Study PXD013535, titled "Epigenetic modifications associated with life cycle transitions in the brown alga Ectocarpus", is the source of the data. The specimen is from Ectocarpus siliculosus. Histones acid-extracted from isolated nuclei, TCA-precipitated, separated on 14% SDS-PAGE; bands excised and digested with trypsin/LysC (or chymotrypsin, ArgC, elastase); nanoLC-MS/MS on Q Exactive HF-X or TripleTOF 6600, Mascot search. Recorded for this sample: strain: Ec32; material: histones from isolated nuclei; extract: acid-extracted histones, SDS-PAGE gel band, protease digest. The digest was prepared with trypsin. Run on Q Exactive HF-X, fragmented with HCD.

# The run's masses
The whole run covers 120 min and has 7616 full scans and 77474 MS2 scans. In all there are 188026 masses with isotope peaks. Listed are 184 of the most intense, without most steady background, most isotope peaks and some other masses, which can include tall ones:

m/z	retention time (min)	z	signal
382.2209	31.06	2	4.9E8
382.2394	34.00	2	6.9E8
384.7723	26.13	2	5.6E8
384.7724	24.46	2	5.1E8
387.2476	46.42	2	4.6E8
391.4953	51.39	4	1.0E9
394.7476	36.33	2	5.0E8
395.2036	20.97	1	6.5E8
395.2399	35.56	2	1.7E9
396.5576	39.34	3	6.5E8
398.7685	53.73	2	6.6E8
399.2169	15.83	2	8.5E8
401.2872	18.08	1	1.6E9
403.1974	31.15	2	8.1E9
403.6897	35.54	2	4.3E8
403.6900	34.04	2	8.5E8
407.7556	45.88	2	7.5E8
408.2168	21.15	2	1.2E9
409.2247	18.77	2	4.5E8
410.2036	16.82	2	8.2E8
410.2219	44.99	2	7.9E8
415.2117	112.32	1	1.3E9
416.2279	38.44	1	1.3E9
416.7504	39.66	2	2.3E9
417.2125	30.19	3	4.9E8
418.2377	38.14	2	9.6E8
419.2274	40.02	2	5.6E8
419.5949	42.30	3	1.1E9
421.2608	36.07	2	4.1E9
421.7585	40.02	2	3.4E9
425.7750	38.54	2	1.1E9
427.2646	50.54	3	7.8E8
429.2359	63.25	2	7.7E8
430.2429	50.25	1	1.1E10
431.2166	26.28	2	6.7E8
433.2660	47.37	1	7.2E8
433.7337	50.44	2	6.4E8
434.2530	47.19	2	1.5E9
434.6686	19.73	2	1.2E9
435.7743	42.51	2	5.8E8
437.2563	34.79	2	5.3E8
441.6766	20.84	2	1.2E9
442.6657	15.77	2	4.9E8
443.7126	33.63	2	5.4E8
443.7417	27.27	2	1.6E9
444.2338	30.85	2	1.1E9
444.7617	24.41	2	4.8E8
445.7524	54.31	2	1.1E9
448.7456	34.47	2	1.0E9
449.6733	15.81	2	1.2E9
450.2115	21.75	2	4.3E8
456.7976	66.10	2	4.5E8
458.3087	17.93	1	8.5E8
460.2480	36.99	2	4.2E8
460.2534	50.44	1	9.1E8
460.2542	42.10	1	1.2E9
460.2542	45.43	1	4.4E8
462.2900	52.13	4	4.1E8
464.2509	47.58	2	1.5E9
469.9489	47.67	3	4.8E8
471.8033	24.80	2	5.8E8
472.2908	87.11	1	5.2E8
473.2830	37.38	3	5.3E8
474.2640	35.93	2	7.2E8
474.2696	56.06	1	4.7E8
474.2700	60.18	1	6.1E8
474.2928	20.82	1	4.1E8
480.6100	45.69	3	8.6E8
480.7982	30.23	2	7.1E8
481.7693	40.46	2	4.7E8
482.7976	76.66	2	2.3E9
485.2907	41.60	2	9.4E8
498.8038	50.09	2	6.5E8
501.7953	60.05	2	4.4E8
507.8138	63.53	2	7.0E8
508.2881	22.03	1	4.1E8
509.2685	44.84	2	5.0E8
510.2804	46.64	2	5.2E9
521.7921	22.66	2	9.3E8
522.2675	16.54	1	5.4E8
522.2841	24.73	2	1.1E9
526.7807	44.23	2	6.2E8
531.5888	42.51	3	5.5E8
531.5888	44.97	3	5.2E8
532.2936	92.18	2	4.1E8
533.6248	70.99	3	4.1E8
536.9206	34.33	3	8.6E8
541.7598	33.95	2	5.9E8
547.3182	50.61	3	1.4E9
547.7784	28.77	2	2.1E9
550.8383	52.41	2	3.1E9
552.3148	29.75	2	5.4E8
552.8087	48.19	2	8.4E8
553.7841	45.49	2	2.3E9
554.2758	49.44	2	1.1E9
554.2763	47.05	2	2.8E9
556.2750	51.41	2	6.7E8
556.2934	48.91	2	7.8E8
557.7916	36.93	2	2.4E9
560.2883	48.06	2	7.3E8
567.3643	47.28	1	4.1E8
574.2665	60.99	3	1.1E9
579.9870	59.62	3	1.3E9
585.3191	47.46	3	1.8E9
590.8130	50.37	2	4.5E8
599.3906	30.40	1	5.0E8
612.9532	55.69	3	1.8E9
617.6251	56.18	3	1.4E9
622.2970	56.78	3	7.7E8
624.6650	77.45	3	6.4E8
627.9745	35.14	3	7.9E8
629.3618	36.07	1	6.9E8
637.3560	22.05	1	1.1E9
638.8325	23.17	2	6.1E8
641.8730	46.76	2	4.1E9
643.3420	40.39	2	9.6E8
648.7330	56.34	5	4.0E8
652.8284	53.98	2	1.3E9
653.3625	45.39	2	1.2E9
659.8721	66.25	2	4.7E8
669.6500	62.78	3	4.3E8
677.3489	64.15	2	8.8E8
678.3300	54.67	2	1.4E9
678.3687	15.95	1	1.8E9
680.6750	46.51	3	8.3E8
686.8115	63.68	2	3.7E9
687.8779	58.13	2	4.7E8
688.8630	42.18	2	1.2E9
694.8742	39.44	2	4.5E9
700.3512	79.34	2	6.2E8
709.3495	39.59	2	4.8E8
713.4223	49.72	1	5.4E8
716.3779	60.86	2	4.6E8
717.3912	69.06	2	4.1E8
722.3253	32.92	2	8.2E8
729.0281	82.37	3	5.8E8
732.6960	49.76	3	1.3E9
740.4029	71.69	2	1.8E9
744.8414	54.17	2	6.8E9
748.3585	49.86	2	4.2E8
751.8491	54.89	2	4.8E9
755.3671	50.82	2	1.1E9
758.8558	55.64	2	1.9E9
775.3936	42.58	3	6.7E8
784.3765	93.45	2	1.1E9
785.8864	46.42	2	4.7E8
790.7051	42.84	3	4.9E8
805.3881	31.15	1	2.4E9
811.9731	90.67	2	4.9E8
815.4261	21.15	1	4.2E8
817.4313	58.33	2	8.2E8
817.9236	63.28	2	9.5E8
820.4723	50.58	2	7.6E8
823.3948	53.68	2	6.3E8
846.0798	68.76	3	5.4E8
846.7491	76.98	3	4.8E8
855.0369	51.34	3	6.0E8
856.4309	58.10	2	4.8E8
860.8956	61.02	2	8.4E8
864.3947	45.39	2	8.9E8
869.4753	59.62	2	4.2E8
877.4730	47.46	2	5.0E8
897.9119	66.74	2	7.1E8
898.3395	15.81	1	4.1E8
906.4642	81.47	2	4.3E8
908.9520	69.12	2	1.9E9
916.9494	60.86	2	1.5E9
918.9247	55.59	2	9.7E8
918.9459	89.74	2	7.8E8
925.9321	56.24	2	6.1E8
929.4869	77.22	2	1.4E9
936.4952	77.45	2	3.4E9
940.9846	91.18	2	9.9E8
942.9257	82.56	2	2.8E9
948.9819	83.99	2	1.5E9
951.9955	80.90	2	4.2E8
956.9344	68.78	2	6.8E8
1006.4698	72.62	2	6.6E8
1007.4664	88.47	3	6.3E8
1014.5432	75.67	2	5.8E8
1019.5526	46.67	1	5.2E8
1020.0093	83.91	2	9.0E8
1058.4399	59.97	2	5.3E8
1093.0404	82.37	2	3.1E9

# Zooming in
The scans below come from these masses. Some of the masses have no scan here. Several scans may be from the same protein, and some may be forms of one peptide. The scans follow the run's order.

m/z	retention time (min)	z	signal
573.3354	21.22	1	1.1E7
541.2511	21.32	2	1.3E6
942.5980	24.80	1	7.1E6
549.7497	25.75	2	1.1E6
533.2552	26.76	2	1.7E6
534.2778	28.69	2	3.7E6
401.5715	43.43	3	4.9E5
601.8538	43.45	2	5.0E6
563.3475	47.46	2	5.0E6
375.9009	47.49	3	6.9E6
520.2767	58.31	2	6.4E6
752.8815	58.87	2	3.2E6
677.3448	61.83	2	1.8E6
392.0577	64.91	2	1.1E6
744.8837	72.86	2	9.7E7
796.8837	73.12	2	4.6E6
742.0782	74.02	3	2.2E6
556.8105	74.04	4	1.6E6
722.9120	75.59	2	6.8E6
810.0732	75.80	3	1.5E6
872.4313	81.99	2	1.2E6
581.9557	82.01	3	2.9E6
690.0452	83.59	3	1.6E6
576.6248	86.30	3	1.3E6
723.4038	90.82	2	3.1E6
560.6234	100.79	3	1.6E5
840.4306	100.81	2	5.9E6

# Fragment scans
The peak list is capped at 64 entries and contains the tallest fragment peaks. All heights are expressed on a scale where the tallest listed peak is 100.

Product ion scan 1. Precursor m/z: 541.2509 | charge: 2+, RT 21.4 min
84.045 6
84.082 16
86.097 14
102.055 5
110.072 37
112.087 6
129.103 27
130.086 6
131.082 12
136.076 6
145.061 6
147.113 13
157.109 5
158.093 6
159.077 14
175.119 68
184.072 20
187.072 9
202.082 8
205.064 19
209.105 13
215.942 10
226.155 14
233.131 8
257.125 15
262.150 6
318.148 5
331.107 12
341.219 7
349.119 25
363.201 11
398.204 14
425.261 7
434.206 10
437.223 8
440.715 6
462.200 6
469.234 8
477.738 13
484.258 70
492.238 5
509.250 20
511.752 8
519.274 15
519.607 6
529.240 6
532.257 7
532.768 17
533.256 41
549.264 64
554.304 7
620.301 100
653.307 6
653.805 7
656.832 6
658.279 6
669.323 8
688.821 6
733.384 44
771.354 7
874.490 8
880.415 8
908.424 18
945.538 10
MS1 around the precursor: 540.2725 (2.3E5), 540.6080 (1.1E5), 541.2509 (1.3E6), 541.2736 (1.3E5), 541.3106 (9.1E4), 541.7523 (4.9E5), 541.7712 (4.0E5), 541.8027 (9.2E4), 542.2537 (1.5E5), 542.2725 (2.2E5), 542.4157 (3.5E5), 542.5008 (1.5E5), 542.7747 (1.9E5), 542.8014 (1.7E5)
Peak identities: 175.119 [y1+]; 262.150 [y2+]; 363.201 [y3+]; 492.238 [y4+]; 549.264 [y5+]; 620.301 [y6+]; 733.384 [y7+]; 880.415 [y8+]; 440.715 [y8++]; 145.061 [b2+]; 202.082 [b3+]; 349.119 [b4+]; 462.200 [b5+]; 157.109 [y1-H2O+]; 158.093 [y1-NH3+]; 184.072 [b3-H2O+]; 331.107 [b4-H2O+]; 398.204 [b5-CH4SO+]; 434.206 [a5+]; 509.250 [parent-CH4SO++]; 159.077 [int(GE-CO)]; 187.072 [int(GE)]; 205.064 [int(GM(ox))]; 318.148 [int(GM(ox)I)]; 84.045 [imm(E-H2O)]; 86.097 [imm(L/I)]; 102.055 [imm(E)]; 112.087 [imm(R-NH3)]
Proposed sequence: GSGM(ox)IAGETSR
Match probability: 0.99

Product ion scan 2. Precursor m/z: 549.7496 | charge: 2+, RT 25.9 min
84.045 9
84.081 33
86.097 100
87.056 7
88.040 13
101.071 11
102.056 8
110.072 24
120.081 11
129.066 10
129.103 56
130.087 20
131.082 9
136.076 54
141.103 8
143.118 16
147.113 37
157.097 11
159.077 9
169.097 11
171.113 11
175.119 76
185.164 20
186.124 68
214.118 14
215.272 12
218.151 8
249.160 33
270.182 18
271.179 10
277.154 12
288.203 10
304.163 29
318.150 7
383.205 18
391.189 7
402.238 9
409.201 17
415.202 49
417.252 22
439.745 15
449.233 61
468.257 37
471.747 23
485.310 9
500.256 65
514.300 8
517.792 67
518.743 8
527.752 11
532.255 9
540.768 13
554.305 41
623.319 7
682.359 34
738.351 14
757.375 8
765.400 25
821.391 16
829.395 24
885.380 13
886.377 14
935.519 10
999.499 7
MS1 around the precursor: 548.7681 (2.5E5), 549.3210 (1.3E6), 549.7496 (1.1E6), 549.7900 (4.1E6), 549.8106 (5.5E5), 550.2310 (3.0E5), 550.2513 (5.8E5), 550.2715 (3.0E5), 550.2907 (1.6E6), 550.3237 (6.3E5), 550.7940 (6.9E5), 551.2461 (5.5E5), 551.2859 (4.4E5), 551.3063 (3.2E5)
Peak identities: 175.119 [y1+]; 623.319 [y5+]; 738.351 [y6+]; 885.380 [y7+]; 214.118 [b2+]; 87.056 [a1+]; 186.124 [a2+]; 86.097 [imm(L/I)]; 88.040 [imm(D)]; 886.377 [y7+ isotope]
Proposed sequence: NVM(ox)DTM(ox)ISR
Match probability: 0.98

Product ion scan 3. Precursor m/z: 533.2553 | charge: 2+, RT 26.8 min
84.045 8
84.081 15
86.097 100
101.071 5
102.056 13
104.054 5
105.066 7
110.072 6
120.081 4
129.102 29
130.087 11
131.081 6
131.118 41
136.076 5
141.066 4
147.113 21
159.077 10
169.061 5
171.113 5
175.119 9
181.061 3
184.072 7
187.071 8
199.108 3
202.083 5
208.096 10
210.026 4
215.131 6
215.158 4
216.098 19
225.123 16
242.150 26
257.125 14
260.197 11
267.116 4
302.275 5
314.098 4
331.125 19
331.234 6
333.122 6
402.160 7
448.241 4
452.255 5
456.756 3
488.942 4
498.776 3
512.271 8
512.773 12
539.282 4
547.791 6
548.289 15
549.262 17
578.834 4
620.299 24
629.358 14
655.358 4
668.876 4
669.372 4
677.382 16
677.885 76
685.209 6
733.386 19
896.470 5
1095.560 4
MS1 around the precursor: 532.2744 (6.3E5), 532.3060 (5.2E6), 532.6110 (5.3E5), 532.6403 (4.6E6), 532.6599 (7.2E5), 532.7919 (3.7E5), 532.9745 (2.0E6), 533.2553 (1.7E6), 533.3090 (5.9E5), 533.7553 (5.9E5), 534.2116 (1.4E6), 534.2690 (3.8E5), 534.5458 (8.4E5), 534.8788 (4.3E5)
Against scan 1, the neutral mass is about 15.99 Da lighter. Shared peaks include that scan's b3+, y1+, y5+, y6+ and y7+. Moved by the same mass: scan 1's b4+ to 333.122.
Peak identities: 175.119 [y1+]; 549.262 [y5+]; 620.299 [y6+]; 733.386 [y7+]; 202.083 [b3+]; 333.122 [b4+]; 184.072 [b3-H2O+]; 242.150 [int(IAG)]; 84.045 [imm(E-H2O)]; 86.097 [imm(L/I)]; 102.056 [imm(E)]; 104.054 [imm(M)]
Proposed sequence: GSGMIAGETSR
Match probability: 0.99

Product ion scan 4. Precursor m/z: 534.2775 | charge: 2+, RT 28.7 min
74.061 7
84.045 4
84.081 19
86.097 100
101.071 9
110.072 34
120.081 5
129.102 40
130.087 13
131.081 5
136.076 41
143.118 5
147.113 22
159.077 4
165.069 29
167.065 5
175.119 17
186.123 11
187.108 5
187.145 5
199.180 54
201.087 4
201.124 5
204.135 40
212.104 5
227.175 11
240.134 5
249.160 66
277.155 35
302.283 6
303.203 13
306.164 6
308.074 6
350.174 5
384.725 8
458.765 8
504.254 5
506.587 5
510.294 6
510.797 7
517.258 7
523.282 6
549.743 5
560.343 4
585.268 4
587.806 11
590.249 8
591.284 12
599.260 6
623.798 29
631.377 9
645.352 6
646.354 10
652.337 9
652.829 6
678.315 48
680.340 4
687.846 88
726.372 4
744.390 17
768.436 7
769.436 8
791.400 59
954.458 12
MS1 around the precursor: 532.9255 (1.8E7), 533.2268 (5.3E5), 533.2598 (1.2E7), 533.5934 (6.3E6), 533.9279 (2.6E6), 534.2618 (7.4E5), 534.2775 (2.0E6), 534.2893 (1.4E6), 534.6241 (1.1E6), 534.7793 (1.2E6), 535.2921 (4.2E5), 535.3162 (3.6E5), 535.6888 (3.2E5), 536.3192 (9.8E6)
Peak identities: 175.119 [y1+]; 504.254 [y5+]; 591.284 [y6+]; 678.315 [y7+]; 791.400 [y8+]; 954.458 [y9+]; 277.155 [b2+]; 249.160 [a2+]; 86.097 [imm(L/I)]; 136.076 [imm(Y)]
Proposed sequence: IYISSNSGAR
Match probability: 0.99

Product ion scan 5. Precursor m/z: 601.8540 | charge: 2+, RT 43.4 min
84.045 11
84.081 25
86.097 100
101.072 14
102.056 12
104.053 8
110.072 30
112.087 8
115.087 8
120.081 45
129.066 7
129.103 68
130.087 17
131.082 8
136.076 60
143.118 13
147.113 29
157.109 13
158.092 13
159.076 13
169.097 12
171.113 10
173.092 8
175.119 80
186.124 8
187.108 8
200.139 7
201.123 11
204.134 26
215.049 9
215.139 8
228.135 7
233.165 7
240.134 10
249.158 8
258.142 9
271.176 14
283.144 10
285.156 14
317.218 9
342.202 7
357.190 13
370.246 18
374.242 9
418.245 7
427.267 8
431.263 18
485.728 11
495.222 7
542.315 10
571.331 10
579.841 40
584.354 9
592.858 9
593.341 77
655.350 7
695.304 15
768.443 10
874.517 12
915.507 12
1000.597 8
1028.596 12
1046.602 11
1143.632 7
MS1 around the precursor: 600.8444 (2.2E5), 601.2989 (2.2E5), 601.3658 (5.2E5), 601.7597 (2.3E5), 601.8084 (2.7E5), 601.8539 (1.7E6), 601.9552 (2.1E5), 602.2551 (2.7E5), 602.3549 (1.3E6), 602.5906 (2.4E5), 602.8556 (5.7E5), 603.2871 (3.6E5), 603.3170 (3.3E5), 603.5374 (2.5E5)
Peak identities: 175.119 [y1+]; 874.517 [y7+]; 1046.602 [y9+]; 655.350 [b6+]; 768.443 [b7+]; 915.507 [b8+]; 1028.596 [b9+]; 157.109 [y1-H2O+]; 158.092 [y1-NH3+]; 271.176 [y2-NH3+]; 418.245 [y3-NH3+]; 1000.597 [a9+]; 593.341 [parent-NH3++]; 374.242 [int(LFL)]; 84.045 [imm(Q-NH3)]; 86.097 [imm(L/I)]; 101.072 [imm(Q)]; 112.087 [imm(R-NH3)]; 120.081 [imm(F)]
Proposed sequence: RATPQTLFLR
Match probability: 0.99

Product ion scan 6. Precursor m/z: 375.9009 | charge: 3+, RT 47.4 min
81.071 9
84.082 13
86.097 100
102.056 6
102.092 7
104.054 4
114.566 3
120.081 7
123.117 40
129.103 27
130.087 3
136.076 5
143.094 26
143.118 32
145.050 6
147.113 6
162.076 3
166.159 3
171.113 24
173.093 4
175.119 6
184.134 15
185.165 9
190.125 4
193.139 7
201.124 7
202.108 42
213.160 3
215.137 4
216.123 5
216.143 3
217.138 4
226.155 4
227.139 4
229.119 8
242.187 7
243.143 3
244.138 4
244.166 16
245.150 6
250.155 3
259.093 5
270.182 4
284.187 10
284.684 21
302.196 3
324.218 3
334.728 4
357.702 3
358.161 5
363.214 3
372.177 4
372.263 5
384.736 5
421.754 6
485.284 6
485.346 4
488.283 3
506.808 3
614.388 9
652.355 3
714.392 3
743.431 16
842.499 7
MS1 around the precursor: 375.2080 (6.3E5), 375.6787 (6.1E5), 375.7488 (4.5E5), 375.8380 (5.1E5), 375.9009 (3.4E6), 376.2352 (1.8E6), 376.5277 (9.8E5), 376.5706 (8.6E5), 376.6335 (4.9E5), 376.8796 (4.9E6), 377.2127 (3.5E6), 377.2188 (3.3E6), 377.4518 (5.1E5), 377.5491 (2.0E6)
Peak identities: 147.113 [y1+]; 244.166 [y2+]; 372.263 [y3+]; 485.346 [y4+]; 614.388 [y5+]; 743.431 [y6+]; 842.499 [y7+]; 421.754 [y7++]; 506.808 [y9++]; 171.113 [b2+]; 129.103 [y1-H2O+]; 130.087 [y1-NH3+]; 226.155 [y2-H2O+]; 227.139 [y2-NH3+]; 363.214 [y6-H2O++]; 143.118 [a2+]; 270.182 [int(GLV)]; 358.161 [int(VEE)]; 372.177 [int(EEL)]; 84.082 [imm(K-NH3)]; 86.097 [imm(L/I)]; 102.056 [imm(E)]
Proposed sequence: IGLVEELKPK
Match probability: 0.99

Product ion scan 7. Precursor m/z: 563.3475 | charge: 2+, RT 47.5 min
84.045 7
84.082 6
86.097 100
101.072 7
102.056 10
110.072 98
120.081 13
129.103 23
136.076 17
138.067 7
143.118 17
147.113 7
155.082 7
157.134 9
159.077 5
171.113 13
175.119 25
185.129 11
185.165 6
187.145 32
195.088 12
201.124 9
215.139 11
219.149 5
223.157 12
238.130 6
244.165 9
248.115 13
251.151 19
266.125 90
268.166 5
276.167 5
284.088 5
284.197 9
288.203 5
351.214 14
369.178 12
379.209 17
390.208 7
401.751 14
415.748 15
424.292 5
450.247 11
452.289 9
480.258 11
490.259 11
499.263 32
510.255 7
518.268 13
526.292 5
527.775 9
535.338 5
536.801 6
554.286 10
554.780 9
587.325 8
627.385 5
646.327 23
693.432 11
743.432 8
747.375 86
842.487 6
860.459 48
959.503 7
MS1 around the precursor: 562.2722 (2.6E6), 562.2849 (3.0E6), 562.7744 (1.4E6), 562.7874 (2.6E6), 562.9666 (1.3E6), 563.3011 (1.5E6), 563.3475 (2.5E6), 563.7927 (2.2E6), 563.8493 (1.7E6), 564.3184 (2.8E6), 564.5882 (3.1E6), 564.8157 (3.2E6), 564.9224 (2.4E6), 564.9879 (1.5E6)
The same neutral mass as scan 6, at another charge and at about the same time. Shared peaks include that scan's b2+, y1+, y2+ and y6+.
Peak identities: 147.113 [y1+]; 244.165 [y2+]; 743.432 [y6+]; 171.113 [b2+]; 284.197 [b3+]; 129.103 [y1-H2O+]; 143.118 [a2+]; 84.045 [imm(E-H2O)]; 84.082 [imm(K-NH3)]; 86.097 [imm(L/I)]; 102.056 [imm(E)]
Proposed sequence: IGLVEELKPK
Match probability: 0.99

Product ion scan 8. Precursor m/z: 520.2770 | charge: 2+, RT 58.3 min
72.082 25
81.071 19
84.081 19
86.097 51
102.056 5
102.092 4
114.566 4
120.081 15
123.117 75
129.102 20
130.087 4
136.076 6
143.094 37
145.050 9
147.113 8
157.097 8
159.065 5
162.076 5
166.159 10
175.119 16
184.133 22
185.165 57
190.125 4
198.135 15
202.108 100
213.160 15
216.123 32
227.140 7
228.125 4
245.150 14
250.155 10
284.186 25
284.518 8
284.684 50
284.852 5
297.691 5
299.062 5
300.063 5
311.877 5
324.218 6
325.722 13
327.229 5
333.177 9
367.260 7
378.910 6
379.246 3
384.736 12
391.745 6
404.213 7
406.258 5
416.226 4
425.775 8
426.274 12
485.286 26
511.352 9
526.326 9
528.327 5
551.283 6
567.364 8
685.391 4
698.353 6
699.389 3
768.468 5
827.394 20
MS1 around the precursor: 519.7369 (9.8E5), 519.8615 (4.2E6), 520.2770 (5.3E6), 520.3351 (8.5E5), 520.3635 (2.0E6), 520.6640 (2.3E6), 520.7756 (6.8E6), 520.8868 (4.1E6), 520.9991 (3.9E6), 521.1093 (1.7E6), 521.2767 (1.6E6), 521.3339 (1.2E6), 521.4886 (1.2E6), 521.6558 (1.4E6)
Peak identities: 147.113 [y1+]; 333.177 [y3+]; 404.213 [y4+]; 551.283 [y5+]; 698.353 [y6+]; 827.394 [y7+]; 213.160 [b2+]; 129.102 [y1-H2O+]; 130.087 [y1-NH3+]; 185.165 [a2+]; 72.082 [imm(V)]; 84.081 [imm(K-NH3)]; 86.097 [imm(L/I)]; 102.056 [imm(E)]; 120.081 [imm(F)]
Proposed sequence: VIEFFAGEK
Match probability: 0.99

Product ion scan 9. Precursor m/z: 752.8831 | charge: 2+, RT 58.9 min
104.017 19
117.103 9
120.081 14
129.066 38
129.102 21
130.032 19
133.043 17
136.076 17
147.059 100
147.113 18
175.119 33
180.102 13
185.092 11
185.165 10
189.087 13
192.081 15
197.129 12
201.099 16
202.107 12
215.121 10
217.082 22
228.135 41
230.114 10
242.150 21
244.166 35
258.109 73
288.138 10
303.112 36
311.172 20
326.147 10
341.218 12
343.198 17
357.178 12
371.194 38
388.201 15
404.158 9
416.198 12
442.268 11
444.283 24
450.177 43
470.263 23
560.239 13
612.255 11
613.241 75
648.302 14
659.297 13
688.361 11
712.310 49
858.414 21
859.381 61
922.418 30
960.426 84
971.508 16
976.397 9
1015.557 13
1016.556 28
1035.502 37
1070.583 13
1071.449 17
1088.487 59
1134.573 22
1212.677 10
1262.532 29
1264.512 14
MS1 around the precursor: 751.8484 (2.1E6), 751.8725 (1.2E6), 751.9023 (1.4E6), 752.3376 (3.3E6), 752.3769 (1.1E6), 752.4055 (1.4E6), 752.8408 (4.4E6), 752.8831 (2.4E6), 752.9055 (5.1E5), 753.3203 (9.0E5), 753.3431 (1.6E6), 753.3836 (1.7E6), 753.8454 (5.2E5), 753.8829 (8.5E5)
Peak identities: 147.113 [y1+]; 244.166 [y2+]; 922.418 [y8+]; 1035.502 [y9+]; 1134.573 [y10+]; 129.066 [b2+]; 258.109 [b3+]; 371.194 [b4+]; 470.263 [b5+]; 129.102 [y1-H2O+]; 971.508 [y9-CH4SO+]; 230.114 [a3+]; 343.198 [a4+]; 442.268 [a5+]
Proposed sequence: GAEIVISDM(ox)TDLPK
Match probability: 0.99

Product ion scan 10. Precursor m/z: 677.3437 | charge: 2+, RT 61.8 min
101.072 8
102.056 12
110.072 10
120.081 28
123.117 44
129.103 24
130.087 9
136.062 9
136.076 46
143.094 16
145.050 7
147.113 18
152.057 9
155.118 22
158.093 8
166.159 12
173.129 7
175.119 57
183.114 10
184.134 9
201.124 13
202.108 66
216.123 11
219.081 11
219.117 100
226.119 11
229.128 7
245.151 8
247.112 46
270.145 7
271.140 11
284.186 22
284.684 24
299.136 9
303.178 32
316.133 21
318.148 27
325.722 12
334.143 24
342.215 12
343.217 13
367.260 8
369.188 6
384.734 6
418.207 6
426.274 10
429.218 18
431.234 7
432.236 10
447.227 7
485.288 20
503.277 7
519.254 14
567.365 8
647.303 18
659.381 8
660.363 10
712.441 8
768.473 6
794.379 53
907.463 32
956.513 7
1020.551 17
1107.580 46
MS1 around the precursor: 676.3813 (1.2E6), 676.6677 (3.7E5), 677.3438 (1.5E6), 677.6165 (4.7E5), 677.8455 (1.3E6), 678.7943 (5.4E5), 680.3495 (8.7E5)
Peak identities: 175.119 [y1+]; 303.178 [y3+]; 418.207 [y4+]; 519.254 [y5+]; 794.379 [y7+]; 907.463 [y8+]; 1020.551 [y9+]; 1107.580 [y10+]; 247.112 [b2+]; 334.143 [b3+]; 447.227 [b4+]; 158.093 [y1-NH3+]; 229.128 [y2-NH3+]; 183.114 [b2-CH4SO+]; 270.145 [b3-CH4SO+]; 316.133 [b3-H2O+]; 429.218 [b4-H2O+]; 219.117 [a2+]; 173.129 [int(SL-CO)]; 201.124 [int(SL)]; 101.072 [imm(Q)]; 120.081 [imm(F)]
Proposed sequence: M(ox)VSLLFQTDGAR
Match probability: 0.99

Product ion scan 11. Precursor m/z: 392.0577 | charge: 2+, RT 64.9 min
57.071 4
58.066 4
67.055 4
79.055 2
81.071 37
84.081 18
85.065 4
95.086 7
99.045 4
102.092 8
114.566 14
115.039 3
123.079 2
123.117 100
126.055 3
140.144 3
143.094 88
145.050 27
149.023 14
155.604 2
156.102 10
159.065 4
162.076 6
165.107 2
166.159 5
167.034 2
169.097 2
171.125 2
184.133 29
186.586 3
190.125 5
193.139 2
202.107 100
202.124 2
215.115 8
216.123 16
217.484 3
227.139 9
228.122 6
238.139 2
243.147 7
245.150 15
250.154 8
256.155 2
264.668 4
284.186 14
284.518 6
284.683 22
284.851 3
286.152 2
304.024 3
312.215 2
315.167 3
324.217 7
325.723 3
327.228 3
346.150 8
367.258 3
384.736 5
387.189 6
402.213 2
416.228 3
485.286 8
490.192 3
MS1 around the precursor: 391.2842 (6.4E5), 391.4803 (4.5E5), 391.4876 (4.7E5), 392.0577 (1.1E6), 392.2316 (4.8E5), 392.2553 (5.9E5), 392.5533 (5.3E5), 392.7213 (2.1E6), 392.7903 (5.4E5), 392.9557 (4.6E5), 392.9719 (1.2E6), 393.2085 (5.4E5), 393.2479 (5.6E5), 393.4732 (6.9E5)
Peak identities: -
Proposed sequence: no confident match

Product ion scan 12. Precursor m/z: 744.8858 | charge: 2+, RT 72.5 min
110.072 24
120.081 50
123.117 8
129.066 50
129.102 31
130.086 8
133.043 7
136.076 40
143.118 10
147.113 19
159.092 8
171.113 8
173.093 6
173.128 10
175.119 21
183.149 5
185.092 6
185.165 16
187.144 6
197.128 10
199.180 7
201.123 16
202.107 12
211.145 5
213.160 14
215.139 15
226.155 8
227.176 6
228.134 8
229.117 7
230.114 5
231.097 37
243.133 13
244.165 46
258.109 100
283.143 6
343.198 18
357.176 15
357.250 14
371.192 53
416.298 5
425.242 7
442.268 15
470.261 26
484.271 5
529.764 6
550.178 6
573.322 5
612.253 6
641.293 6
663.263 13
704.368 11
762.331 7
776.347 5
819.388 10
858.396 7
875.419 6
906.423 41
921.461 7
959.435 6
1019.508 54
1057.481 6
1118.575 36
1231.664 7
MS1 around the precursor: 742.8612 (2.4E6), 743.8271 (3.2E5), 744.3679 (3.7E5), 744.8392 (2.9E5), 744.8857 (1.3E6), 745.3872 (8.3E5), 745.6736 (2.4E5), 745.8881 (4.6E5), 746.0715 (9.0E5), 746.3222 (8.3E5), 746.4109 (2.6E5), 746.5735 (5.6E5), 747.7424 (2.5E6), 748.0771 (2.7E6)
Relative to scan 9, the neutral mass is about 15.99 Da lighter. Shared peaks include scan 9's b2+, b3+, b4+, b5+, y1+ and y2+. Moved by the same mass: scan 9's y8+ to 906.423, y9+ to 1019.508, y10+ to 1118.575.
Peak identities: 147.113 [y1+]; 244.165 [y2+]; 357.250 [y3+]; 573.322 [y5+]; 704.368 [y6+]; 819.388 [y7+]; 906.423 [y8+]; 1019.508 [y9+]; 1118.575 [y10+]; 1231.664 [y11+]; 129.066 [b2+]; 258.109 [b3+]; 371.192 [b4+]; 470.261 [b5+]; 129.102 [y1-H2O+]; 130.086 [y1-NH3+]; 226.155 [y2-H2O+]; 230.114 [a3+]; 343.198 [a4+]; 442.268 [a5+]; 173.128 [int(IS-CO)]; 183.149 [int(LP-CO)]; 185.165 [int(IV-CO)]; 201.123 [int(IS)]; 211.145 [int(LP)]; 213.160 [int(IV)]; 215.139 [int(EI-CO)]; 229.117 [int(DL)]; 243.133 [int(EI)]
Proposed sequence: GAEIVISDMTDLPK
Match probability: 0.99

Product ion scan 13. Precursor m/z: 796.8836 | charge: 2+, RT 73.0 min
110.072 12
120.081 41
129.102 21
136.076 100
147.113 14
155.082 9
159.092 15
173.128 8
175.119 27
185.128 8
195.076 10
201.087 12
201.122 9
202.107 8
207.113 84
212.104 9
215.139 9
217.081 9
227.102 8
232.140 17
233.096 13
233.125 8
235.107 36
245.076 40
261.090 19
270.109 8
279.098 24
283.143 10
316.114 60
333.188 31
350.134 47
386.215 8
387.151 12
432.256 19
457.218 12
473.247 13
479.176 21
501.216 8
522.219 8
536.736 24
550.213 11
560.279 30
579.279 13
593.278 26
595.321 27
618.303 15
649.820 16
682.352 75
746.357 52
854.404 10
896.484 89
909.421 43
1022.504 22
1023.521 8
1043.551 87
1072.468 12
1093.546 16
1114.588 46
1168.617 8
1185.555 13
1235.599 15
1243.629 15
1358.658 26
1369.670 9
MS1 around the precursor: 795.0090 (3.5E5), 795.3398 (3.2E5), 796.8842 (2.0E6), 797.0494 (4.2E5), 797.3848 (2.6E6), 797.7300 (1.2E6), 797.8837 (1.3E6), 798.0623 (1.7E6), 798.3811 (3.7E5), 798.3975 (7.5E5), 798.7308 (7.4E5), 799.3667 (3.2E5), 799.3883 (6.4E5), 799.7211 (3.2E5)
Peak identities: 175.119 [y1+]; 232.140 [y2+]; 333.188 [y3+]; 432.256 [y4+]; 595.321 [y5+]; 682.352 [y6+]; 896.484 [y8+]; 1043.551 [y9+]; 1114.588 [y10+]; 1243.629 [y11+]; 1358.658 [y12+]; 235.107 [b2+]; 350.134 [b3+]; 479.176 [b4+]; 550.213 [b5+]; 207.113 [a2+]; 522.219 [a5+]; 173.128 [int(LS-CO)]; 201.087 [int(EA)]; 201.122 [int(LS)]; 215.139 [int(TL)]; 217.081 [int(DE-CO)]; 245.076 [int(DE)]; 279.098 [int(YD)]; 316.114 [int(DEA)]; 120.081 [imm(F)]; 136.076 [imm(Y)]
Proposed sequence: AYDEAFTLSYVTGR
Match probability: 0.99
Likely also present: AGSEQQDREALLALYWSSGGPR [z=3] - 386.215 [y4+]; 473.247 [y5+]; 560.279 [y6+]; 746.357 [y7+]; 909.421 [y8+]; 1022.504 [y9+]; 1072.468 [b10+]; 1093.546 [y10+]; 1185.555 [b11+]; 1369.670 [b13+]

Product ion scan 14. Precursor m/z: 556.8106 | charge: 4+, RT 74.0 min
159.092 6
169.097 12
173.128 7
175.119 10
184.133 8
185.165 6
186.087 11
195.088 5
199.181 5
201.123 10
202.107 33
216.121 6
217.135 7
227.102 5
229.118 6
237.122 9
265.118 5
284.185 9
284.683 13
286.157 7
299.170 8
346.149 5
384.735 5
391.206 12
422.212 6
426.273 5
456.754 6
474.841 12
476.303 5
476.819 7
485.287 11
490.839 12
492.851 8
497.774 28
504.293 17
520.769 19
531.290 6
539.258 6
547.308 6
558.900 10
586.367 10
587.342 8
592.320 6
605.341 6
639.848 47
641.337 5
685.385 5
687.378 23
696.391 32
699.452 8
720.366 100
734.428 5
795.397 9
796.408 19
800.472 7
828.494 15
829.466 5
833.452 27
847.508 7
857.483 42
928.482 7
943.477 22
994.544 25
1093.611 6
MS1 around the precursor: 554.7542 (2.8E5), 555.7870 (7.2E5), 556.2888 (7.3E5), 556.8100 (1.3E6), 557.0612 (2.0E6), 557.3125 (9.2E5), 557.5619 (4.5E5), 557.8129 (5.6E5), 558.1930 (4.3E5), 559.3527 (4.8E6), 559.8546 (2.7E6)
Peak identities: 175.119 [y1+]; 531.290 [y4+]; 687.378 [y6+]; 857.483 [y8+]; 994.544 [y9+]; 497.774 [y9++]; 1093.611 [y10+]; 547.308 [y10++]; 639.848 [y12++]; 696.391 [y13++]; 391.206 [b3+]; 504.293 [b4+]; 605.341 [b5+]; 720.366 [b6+]; 833.452 [b7+]; 186.087 [int(GQ)]; 195.088 [int(HG)]; 201.123 [int(DI-CO)]; 229.118 [int(DI)]; 299.170 [int(IGQ)]; 422.212 [int(GQVH)]
Proposed sequence: RYALTDIIGQVHGIGVENLR
Match probability: 0.99

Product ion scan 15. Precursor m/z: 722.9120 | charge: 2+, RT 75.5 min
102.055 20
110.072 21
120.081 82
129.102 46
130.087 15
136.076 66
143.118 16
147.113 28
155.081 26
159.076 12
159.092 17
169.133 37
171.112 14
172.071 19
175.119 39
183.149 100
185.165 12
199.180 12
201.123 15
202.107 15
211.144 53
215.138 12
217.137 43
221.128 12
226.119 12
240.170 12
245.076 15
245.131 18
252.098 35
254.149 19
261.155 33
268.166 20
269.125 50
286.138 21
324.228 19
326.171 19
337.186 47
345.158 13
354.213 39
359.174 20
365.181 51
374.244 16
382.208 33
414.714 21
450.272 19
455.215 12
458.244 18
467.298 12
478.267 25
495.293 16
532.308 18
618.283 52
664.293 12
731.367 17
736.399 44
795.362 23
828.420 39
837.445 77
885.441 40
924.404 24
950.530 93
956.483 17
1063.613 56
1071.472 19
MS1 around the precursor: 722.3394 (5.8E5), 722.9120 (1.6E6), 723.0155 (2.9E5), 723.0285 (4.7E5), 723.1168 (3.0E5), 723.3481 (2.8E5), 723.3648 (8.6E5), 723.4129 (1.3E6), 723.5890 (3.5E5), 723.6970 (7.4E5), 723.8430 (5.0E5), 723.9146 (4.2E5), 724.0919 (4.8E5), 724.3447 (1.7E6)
Peak identities: 147.113 [y1+]; 261.155 [y2+]; 532.308 [y5+]; 736.399 [y7+]; 837.445 [y8+]; 950.530 [y9+]; 1063.613 [y10+]; 172.071 [b2+]; 269.125 [b3+]; 382.208 [b4+]; 495.293 [b5+]; 129.102 [y1-H2O+]; 130.087 [y1-NH3+]; 252.098 [b3-NH3+]; 365.181 [b4-NH3+]; 478.267 [b5-NH3+]; 354.213 [a4+]; 467.298 [a5+]; 268.166 [int(GPI)]; 324.228 [int(PII)]; 120.081 [imm(F)]
Proposed sequence: NGPIILTGFSALNK
Match probability: 0.99

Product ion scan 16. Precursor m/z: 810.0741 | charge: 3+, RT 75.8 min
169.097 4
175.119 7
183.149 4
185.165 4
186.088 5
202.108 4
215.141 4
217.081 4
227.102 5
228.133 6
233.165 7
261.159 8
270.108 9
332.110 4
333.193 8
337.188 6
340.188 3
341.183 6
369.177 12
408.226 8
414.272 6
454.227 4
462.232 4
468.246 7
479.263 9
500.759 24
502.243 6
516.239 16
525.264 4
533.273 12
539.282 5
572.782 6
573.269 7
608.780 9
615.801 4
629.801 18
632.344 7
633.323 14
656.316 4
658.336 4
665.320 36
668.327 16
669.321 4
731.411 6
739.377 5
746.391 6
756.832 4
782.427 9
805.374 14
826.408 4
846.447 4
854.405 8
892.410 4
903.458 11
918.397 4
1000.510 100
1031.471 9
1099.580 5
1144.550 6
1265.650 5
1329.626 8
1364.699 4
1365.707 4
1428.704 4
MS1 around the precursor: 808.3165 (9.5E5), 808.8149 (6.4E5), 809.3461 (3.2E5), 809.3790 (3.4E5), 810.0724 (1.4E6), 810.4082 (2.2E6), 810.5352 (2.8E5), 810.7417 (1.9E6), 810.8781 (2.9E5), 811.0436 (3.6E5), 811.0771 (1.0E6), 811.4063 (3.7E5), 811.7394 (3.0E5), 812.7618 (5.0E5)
Peak identities: 333.193 [y2+]; 462.232 [y3+]; 533.273 [y4+]; 632.344 [y5+]; 731.411 [y6+]; 903.458 [y8+]; 1000.510 [y9+]; 500.759 [y9++]; 1099.580 [y10+]; 261.159 [b2+]; 658.336 [b5+]; 805.374 [b6+]; 1031.471 [b8+]; 516.239 [b8++]; 1144.550 [b9+]; 572.782 [b9++]; 629.801 [b10++]; 1329.626 [b11+]; 665.320 [b11++]; 1428.704 [b12+]; 656.316 [b11-H2O++]; 1364.699 [b12-CH4SO+]; 233.165 [a2+]; 186.088 [int(NA)]; 227.102 [int(PE)]; 228.133 [int(LN)]; 270.108 [int(PGD)]; 340.188 [int(PEL)]; 369.177 [int(VPGD)]; 454.227 [int(PELN)]; 468.246 [int(PGDVV)]; 525.264 [int(PELNA)]; 539.282 [int(PGDVVA)]; 1365.707 [b12-CH4SO+ isotope]
Proposed sequence: IFLHM(ox)M(ox)PELNAVPGDVVAEWK
Match probability: 0.99

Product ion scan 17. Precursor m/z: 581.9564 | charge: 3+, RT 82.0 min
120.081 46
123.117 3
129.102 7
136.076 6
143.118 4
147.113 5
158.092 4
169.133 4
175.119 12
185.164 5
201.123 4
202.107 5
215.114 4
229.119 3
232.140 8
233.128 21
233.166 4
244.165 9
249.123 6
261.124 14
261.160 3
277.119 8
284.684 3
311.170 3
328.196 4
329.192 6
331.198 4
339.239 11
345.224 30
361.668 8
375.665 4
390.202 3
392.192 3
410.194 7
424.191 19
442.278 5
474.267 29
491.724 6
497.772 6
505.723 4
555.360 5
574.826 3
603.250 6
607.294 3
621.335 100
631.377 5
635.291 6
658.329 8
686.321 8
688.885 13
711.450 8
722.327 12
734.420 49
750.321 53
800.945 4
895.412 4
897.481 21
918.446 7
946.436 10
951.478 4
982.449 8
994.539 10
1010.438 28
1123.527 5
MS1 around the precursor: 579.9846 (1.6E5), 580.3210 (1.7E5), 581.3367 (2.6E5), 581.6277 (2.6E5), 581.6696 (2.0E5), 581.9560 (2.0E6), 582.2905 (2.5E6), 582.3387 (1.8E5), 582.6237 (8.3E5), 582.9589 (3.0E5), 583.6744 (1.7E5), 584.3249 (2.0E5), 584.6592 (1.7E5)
Peak identities: 175.119 [y1+]; 232.140 [y2+]; 345.224 [y3+]; 474.267 [y4+]; 621.335 [y5+]; 311.170 [y5++]; 734.420 [y6+]; 897.481 [y7+]; 994.539 [y8+]; 497.772 [y8++]; 603.250 [b5+]; 750.321 [b6+]; 375.665 [b6++]; 424.191 [b7++]; 1010.438 [b8+]; 505.723 [b8++]; 1123.527 [b9+]; 158.092 [y1-NH3+]; 215.114 [y2-NH3+]; 328.196 [y3-NH3+]; 686.321 [b6-CH4SO+]; 946.436 [b8-CH4SO+]; 722.327 [a6+]; 982.449 [a8+]; 233.128 [int(PY-CO)]; 233.166 [int(IF-CO)]; 249.123 [int(FE-CO)]; 261.124 [int(PY)]; 261.160 [int(IF)]; 277.119 [int(FE)]; 390.202 [int(IFE)]; 120.081 [imm(F)]; 136.076 [imm(Y)]
Proposed sequence: DM(ox)RPSFPYIFELGR
Match probability: 0.99

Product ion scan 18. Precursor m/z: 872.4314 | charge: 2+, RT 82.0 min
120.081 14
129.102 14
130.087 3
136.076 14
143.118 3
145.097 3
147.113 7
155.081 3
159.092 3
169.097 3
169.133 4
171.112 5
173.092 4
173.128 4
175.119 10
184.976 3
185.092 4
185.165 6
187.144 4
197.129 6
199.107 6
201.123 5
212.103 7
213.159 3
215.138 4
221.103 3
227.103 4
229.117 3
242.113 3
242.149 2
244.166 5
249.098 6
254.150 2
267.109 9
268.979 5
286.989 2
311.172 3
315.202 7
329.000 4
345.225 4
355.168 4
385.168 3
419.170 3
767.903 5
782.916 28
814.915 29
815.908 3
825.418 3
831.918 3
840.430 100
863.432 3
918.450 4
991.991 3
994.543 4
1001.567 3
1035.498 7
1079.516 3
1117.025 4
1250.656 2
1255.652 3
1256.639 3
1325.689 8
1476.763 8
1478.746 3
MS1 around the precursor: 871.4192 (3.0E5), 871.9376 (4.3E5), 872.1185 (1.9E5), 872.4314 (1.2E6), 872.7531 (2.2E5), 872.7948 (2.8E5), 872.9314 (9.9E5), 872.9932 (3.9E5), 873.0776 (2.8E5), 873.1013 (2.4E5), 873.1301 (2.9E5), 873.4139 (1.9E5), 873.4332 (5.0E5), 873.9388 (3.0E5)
Same neutral mass as scan 17, at another charge and at about the same time. Recurring here: scan 17's y1+, y3+ and y8+.
Peak identities: 175.119 [y1+]; 345.225 [y3+]; 994.543 [y8+]; 1325.689 [y11+]; 814.915 [y13++]; 419.170 [b3+]; 782.916 [y13-CH4SO++]; 840.430 [parent-CH4SO++]; 863.432 [parent-H2O++]; 120.081 [imm(F)]; 136.076 [imm(Y)]
Proposed sequence: DM(ox)RPSFPYIFELGR
Match probability: 0.90

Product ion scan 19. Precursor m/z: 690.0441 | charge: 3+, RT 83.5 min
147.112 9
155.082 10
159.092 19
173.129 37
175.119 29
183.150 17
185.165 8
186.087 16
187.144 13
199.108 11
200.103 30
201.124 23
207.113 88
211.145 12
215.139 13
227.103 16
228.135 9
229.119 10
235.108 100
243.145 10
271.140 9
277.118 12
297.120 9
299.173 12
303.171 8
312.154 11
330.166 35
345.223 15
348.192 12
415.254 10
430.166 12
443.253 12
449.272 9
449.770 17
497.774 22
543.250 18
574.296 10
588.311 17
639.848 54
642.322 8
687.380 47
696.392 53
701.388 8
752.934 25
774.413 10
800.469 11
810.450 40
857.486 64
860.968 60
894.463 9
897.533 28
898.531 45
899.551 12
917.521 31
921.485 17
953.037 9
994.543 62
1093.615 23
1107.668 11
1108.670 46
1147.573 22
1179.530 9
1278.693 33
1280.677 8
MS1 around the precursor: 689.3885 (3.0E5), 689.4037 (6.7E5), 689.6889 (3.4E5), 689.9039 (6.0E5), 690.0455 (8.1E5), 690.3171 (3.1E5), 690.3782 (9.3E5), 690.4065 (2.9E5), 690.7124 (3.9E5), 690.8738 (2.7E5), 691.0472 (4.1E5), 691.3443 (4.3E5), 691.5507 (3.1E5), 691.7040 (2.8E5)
Relative to scan 14, this peptide measures about 156.10 Da lighter. Shared peaks include scan 14's y1+, y6+, y8+, y9+, y9++, y10+, y12++ and y13++. Moved by the same mass: that scan's b3+ to 235.108 (b2+ here), b4+ to 348.192 (b3+ here).
Peak identities: 175.119 [y1+]; 687.380 [y6+]; 800.469 [y7+]; 857.486 [y8+]; 994.543 [y9+]; 497.774 [y9++]; 1093.615 [y10+]; 1278.693 [y12+]; 639.848 [y12++]; 696.392 [y13++]; 752.934 [y14++]; 810.450 [y15++]; 860.968 [y16++]; 917.521 [y17++]; 953.037 [y18++]; 235.108 [b2+]; 348.192 [b3+]; 207.113 [a2+]; 186.087 [int(GQ)]; 187.144 [int(LT-CO)]; 201.124 [int(DI-CO)]; 215.139 [int(LT)]; 228.135 [int(QV)]; 229.119 [int(DI)]; 299.173 [int(IGQ)]; 312.154 [int(LTD-H2O)]; 330.166 [int(LTD)]; 443.253 [int(LTDI)]
Proposed sequence: YALTDIIGQVHGIGVENLR
Match probability: 0.98
Likely also present: AM(ox)TDLDWAPEFNTVDGLR [z=3] - 345.223 [y3+]; 774.413 [y7+]; 921.485 [y8+]; 1147.573 [y10+]

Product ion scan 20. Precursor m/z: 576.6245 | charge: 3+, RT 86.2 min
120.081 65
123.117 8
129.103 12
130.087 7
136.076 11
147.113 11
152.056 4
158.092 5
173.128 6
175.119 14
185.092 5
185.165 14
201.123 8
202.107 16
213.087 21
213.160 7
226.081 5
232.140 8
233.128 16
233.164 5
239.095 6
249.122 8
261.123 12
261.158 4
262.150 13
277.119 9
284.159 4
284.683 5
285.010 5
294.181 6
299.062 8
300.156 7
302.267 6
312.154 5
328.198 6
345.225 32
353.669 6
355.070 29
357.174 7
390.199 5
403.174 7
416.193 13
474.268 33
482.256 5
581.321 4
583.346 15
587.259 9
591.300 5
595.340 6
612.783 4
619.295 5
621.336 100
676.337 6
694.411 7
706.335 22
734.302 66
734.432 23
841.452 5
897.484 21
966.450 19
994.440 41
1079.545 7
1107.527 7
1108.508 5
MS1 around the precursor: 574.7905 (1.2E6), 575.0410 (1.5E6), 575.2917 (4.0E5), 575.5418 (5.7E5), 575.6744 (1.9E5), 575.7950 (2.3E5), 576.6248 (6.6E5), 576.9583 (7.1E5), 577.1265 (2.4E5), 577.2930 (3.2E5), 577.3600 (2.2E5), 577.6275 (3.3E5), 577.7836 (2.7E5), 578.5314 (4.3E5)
Compared with scan 17, the neutral mass is about 16.00 Da lighter. Recurring here: that scan's y1+, y2+, y3+, y4+, y5+ and y7+. Moved by the same mass, divided by the ion's charge: scan 17's b5+ to 587.259, b7++ to 416.193, b8+ to 994.440, b9+ to 1107.527.
Peak identities: 175.119 [y1+]; 232.140 [y2+]; 345.225 [y3+]; 474.268 [y4+]; 621.336 [y5+]; 897.484 [y7+]; 403.174 [b3+]; 587.259 [b5+]; 416.193 [b7++]; 994.440 [b8+]; 1107.527 [b9+]; 158.092 [y1-NH3+]; 328.198 [y3-NH3+]; 619.295 [b10-NH3++]; 966.450 [a8+]; 185.092 [int(PS)]; 233.128 [int(PY-CO)]; 233.164 [int(IF-CO)]; 249.122 [int(FE-CO)]; 261.123 [int(PY)]; 261.158 [int(IF)]; 277.119 [int(FE)]; 300.156 [int(ELG)]; 390.199 [int(IFE)]; 120.081 [imm(F)]; 136.076 [imm(Y)]
Proposed sequence: DMRPSFPYIFELGR
Match probability: 0.99

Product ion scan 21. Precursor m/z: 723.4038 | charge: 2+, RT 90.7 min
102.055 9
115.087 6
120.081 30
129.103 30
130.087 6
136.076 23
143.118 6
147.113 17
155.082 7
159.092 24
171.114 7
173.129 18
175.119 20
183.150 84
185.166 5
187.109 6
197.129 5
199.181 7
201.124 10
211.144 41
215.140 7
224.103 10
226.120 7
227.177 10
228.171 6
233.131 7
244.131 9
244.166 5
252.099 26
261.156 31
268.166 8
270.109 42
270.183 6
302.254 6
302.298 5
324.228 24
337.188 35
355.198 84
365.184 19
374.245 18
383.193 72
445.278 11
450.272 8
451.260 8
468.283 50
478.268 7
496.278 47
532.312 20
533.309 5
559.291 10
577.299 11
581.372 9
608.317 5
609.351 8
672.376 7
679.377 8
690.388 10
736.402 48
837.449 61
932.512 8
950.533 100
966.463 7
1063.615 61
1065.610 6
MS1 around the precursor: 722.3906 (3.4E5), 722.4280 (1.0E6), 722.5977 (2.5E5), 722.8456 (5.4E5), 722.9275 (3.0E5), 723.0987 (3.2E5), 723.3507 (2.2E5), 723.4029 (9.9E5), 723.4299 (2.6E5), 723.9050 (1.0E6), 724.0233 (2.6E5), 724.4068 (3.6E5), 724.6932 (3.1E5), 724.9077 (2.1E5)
Against scan 15, the neutral mass is about 0.98 Da heavier. Shared peaks include scan 15's y1+, y2+, y5+, y7+, y8+, y9+ and y10+. Moved by the same mass: scan 15's b3+ to 270.109, b4+ to 383.193, b5+ to 496.278.
Peak identities: 147.113 [y1+]; 261.156 [y2+]; 374.245 [y3+]; 445.278 [y4+]; 532.312 [y5+]; 679.377 [y6+]; 736.402 [y7+]; 837.449 [y8+]; 950.533 [y9+]; 1063.615 [y10+]; 270.109 [b3+]; 383.193 [b4+]; 496.278 [b5+]; 129.103 [y1-H2O+]; 130.087 [y1-NH3+]; 244.131 [y2-NH3+]; 252.099 [b3-H2O+]; 365.184 [b4-H2O+]; 478.268 [b5-H2O+]; 355.198 [a4+]; 468.283 [a5+]; 155.082 [int(GP)]; 183.150 [int(PI-CO)]; 197.129 [int(LT-H2O)]; 199.181 [int(II-CO)]; 211.144 [int(PI)]; 215.140 [int(LT)]; 227.177 [int(II)]; 268.166 [int(GPI)]; 324.228 [int(PII)]; 120.081 [imm(F)]
Proposed sequence: N(deam)GPIILTGFSALNK
Match probability: 0.99

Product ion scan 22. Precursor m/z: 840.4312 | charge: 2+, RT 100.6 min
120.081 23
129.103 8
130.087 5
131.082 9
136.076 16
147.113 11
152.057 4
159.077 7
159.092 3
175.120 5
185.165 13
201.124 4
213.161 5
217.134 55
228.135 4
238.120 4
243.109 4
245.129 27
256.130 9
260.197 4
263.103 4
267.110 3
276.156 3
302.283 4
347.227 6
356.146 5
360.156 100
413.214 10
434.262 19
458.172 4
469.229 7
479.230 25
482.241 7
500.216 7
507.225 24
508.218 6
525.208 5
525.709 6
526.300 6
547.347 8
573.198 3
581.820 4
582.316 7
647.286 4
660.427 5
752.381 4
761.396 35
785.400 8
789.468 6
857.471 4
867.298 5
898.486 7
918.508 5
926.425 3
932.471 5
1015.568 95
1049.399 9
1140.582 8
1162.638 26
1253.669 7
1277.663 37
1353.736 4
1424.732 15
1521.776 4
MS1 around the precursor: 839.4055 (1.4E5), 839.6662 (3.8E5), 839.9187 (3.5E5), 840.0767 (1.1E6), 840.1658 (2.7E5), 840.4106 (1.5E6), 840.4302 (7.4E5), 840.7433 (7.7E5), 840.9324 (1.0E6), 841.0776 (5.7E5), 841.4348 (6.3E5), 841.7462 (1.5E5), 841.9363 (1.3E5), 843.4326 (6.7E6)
Peak identities: 147.113 [y1+]; 260.197 [y2+]; 347.227 [y3+]; 434.262 [y4+]; 547.347 [y5+]; 660.427 [y6+]; 789.468 [y7+]; 918.508 [y8+]; 1015.568 [y9+]; 1162.638 [y10+]; 581.820 [y10++]; 1277.663 [y11+]; 1424.732 [y12+]; 1521.776 [y13+]; 761.396 [y13++]; 159.077 [b2+]; 256.130 [b3+]; 129.103 [y1-H2O+]; 130.087 [y1-NH3+]; 238.120 [b3-H2O+]; 500.216 [b5-H2O+]; 647.286 [b6-H2O+]; 131.082 [a2+]; 228.135 [a3+]; 201.124 [int(IS)]; 217.134 [int(PF-CO)]; 245.129 [int(PF)]; 263.103 [int(FD)]; 356.146 [int(PEE)]; 360.156 [int(PFD)]; 469.229 [int(PEEL)]; 507.225 [int(PFDF)]; 582.316 [int(PEELI)]; 120.081 [imm(F)]
Proposed sequence: SAPFDFPEELISSLK
Match probability: 0.99
Likely also present: MPC(cam)AEDYLSVVLNQLC(cam)VLHEK [z=3] - 276.156 [y2+]; 413.214 [y3+]; 526.300 [y4+]; 785.400 [y6+]; 867.298 [b7+]; 898.486 [y7+]; 1140.582 [y9+]; 1253.669 [y10+]

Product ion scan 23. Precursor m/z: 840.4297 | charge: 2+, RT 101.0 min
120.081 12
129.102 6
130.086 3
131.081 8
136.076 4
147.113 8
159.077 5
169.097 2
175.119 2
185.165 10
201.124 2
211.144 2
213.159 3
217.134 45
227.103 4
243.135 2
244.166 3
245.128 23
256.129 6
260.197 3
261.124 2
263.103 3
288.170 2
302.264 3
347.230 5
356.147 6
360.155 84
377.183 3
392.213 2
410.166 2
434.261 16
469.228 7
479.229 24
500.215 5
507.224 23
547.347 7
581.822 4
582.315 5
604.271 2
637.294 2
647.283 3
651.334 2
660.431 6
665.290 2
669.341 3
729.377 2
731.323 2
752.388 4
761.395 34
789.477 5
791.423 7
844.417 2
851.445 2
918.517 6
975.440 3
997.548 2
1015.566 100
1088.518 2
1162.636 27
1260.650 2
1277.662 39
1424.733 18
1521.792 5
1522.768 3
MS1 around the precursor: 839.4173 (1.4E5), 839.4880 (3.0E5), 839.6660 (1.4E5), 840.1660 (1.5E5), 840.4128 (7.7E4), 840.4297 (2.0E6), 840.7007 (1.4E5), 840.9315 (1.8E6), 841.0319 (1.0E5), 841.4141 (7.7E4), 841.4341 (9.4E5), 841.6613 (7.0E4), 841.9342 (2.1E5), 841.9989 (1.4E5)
The same precursor as scan 22 and at about the same time. Shared peaks include scan 22's y8+, y9+, y10+, y10++, y11+, y12+, y13+ and y13++.
Peak identities: 147.113 [y1+]; 260.197 [y2+]; 347.230 [y3+]; 434.261 [y4+]; 547.347 [y5+]; 660.431 [y6+]; 789.477 [y7+]; 918.517 [y8+]; 1015.566 [y9+]; 1162.636 [y10+]; 581.822 [y10++]; 1277.662 [y11+]; 1424.733 [y12+]; 1521.792 [y13+]; 761.395 [y13++]; 159.077 [b2+]; 256.129 [b3+]; 665.290 [b6+]; 129.102 [y1-H2O+]; 130.086 [y1-NH3+]; 997.548 [y9-H2O+]; 752.388 [y13-H2O++]; 500.215 [b5-H2O+]; 647.283 [b6-H2O+]; 131.081 [a2+]; 169.097 [int(AP)]; 201.124 [int(IS)]; 217.134 [int(PF-CO)]; 227.103 [int(PE)]; 243.135 [int(EL)]; 245.128 [int(PF)]; 263.103 [int(FD)]; 356.147 [int(PEE)]; 360.155 [int(PFD)]; 469.228 [int(PEEL)]; 507.224 [int(PFDF)]; 582.315 [int(PEELI)]; 669.341 [int(PEELIS)]; 120.081 [imm(F)]
Proposed sequence: SAPFDFPEELISSLK
Match probability: 0.99

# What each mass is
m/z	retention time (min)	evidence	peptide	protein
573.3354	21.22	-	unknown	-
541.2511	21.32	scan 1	GSGM(ox)IAGETSR	ACC
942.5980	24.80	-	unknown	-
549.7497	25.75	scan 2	NVM(ox)DTM(ox)ISR	ACC
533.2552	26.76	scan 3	GSGMIAGETSR	ACC
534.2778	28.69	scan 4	IYISSNSGAR	ACC
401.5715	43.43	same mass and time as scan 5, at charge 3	RATPQTLFLR	ACC
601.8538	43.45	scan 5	RATPQTLFLR	ACC
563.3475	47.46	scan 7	IGLVEELKPK	ACC
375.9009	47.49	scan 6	IGLVEELKPK	ACC
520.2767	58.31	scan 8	VIEFFAGEK	Haloacid dehalogenase-like hydrolase (D8LC90)
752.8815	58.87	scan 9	GAEIVISDM(ox)TDLPK	Haloacid dehalogenase-like hydrolase (D8LC90)
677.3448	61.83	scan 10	M(ox)VSLLFQTDGAR	ACC
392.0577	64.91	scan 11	unknown	-
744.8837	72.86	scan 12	GAEIVISDMTDLPK	Haloacid dehalogenase-like hydrolase (D8LC90)
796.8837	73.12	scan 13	AYDEAFTLSYVTGR	ACC
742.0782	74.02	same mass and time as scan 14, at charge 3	RYALTDIIGQVHGIGVENLR	ACC
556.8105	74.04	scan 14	RYALTDIIGQVHGIGVENLR	ACC
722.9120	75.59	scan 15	NGPIILTGFSALNK	ACC
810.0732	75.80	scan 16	IFLHM(ox)M(ox)PELNAVPGDVVAEWK	ACC
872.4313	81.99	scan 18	DM(ox)RPSFPYIFELGR	ACC
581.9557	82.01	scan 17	DM(ox)RPSFPYIFELGR	ACC
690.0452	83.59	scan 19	YALTDIIGQVHGIGVENLR	ACC
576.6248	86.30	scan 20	DMRPSFPYIFELGR	ACC
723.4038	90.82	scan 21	N(deam)GPIILTGFSALNK	ACC
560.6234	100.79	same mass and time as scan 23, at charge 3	SAPFDFPEELISSLK	Haloacid dehalogenase-like hydrolase (D8LC90)
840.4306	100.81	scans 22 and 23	SAPFDFPEELISSLK	Haloacid dehalogenase-like hydrolase (D8LC90)

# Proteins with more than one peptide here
- Scans 1, 2, 3, 4, 5, 6, 7, 10, 13, 14, 15, 16, 17, 18, 19, 20 and 21: 12 peptides of Acetyl-CoA carboxylase, partial (ACC, D7FZG6). These scans cover residues 79-90, 111-124, 155-164, 206-235, 457-476, 521-565 and 585-598 of its 1048 residues.
- Scans 8, 9, 12, 22 and 23: 3 peptides of Haloacid dehalogenase-like hydrolase (Esi_0100_0020, D8LC90). These scans cover residues 276-298 and 303-317 of its 327 residues.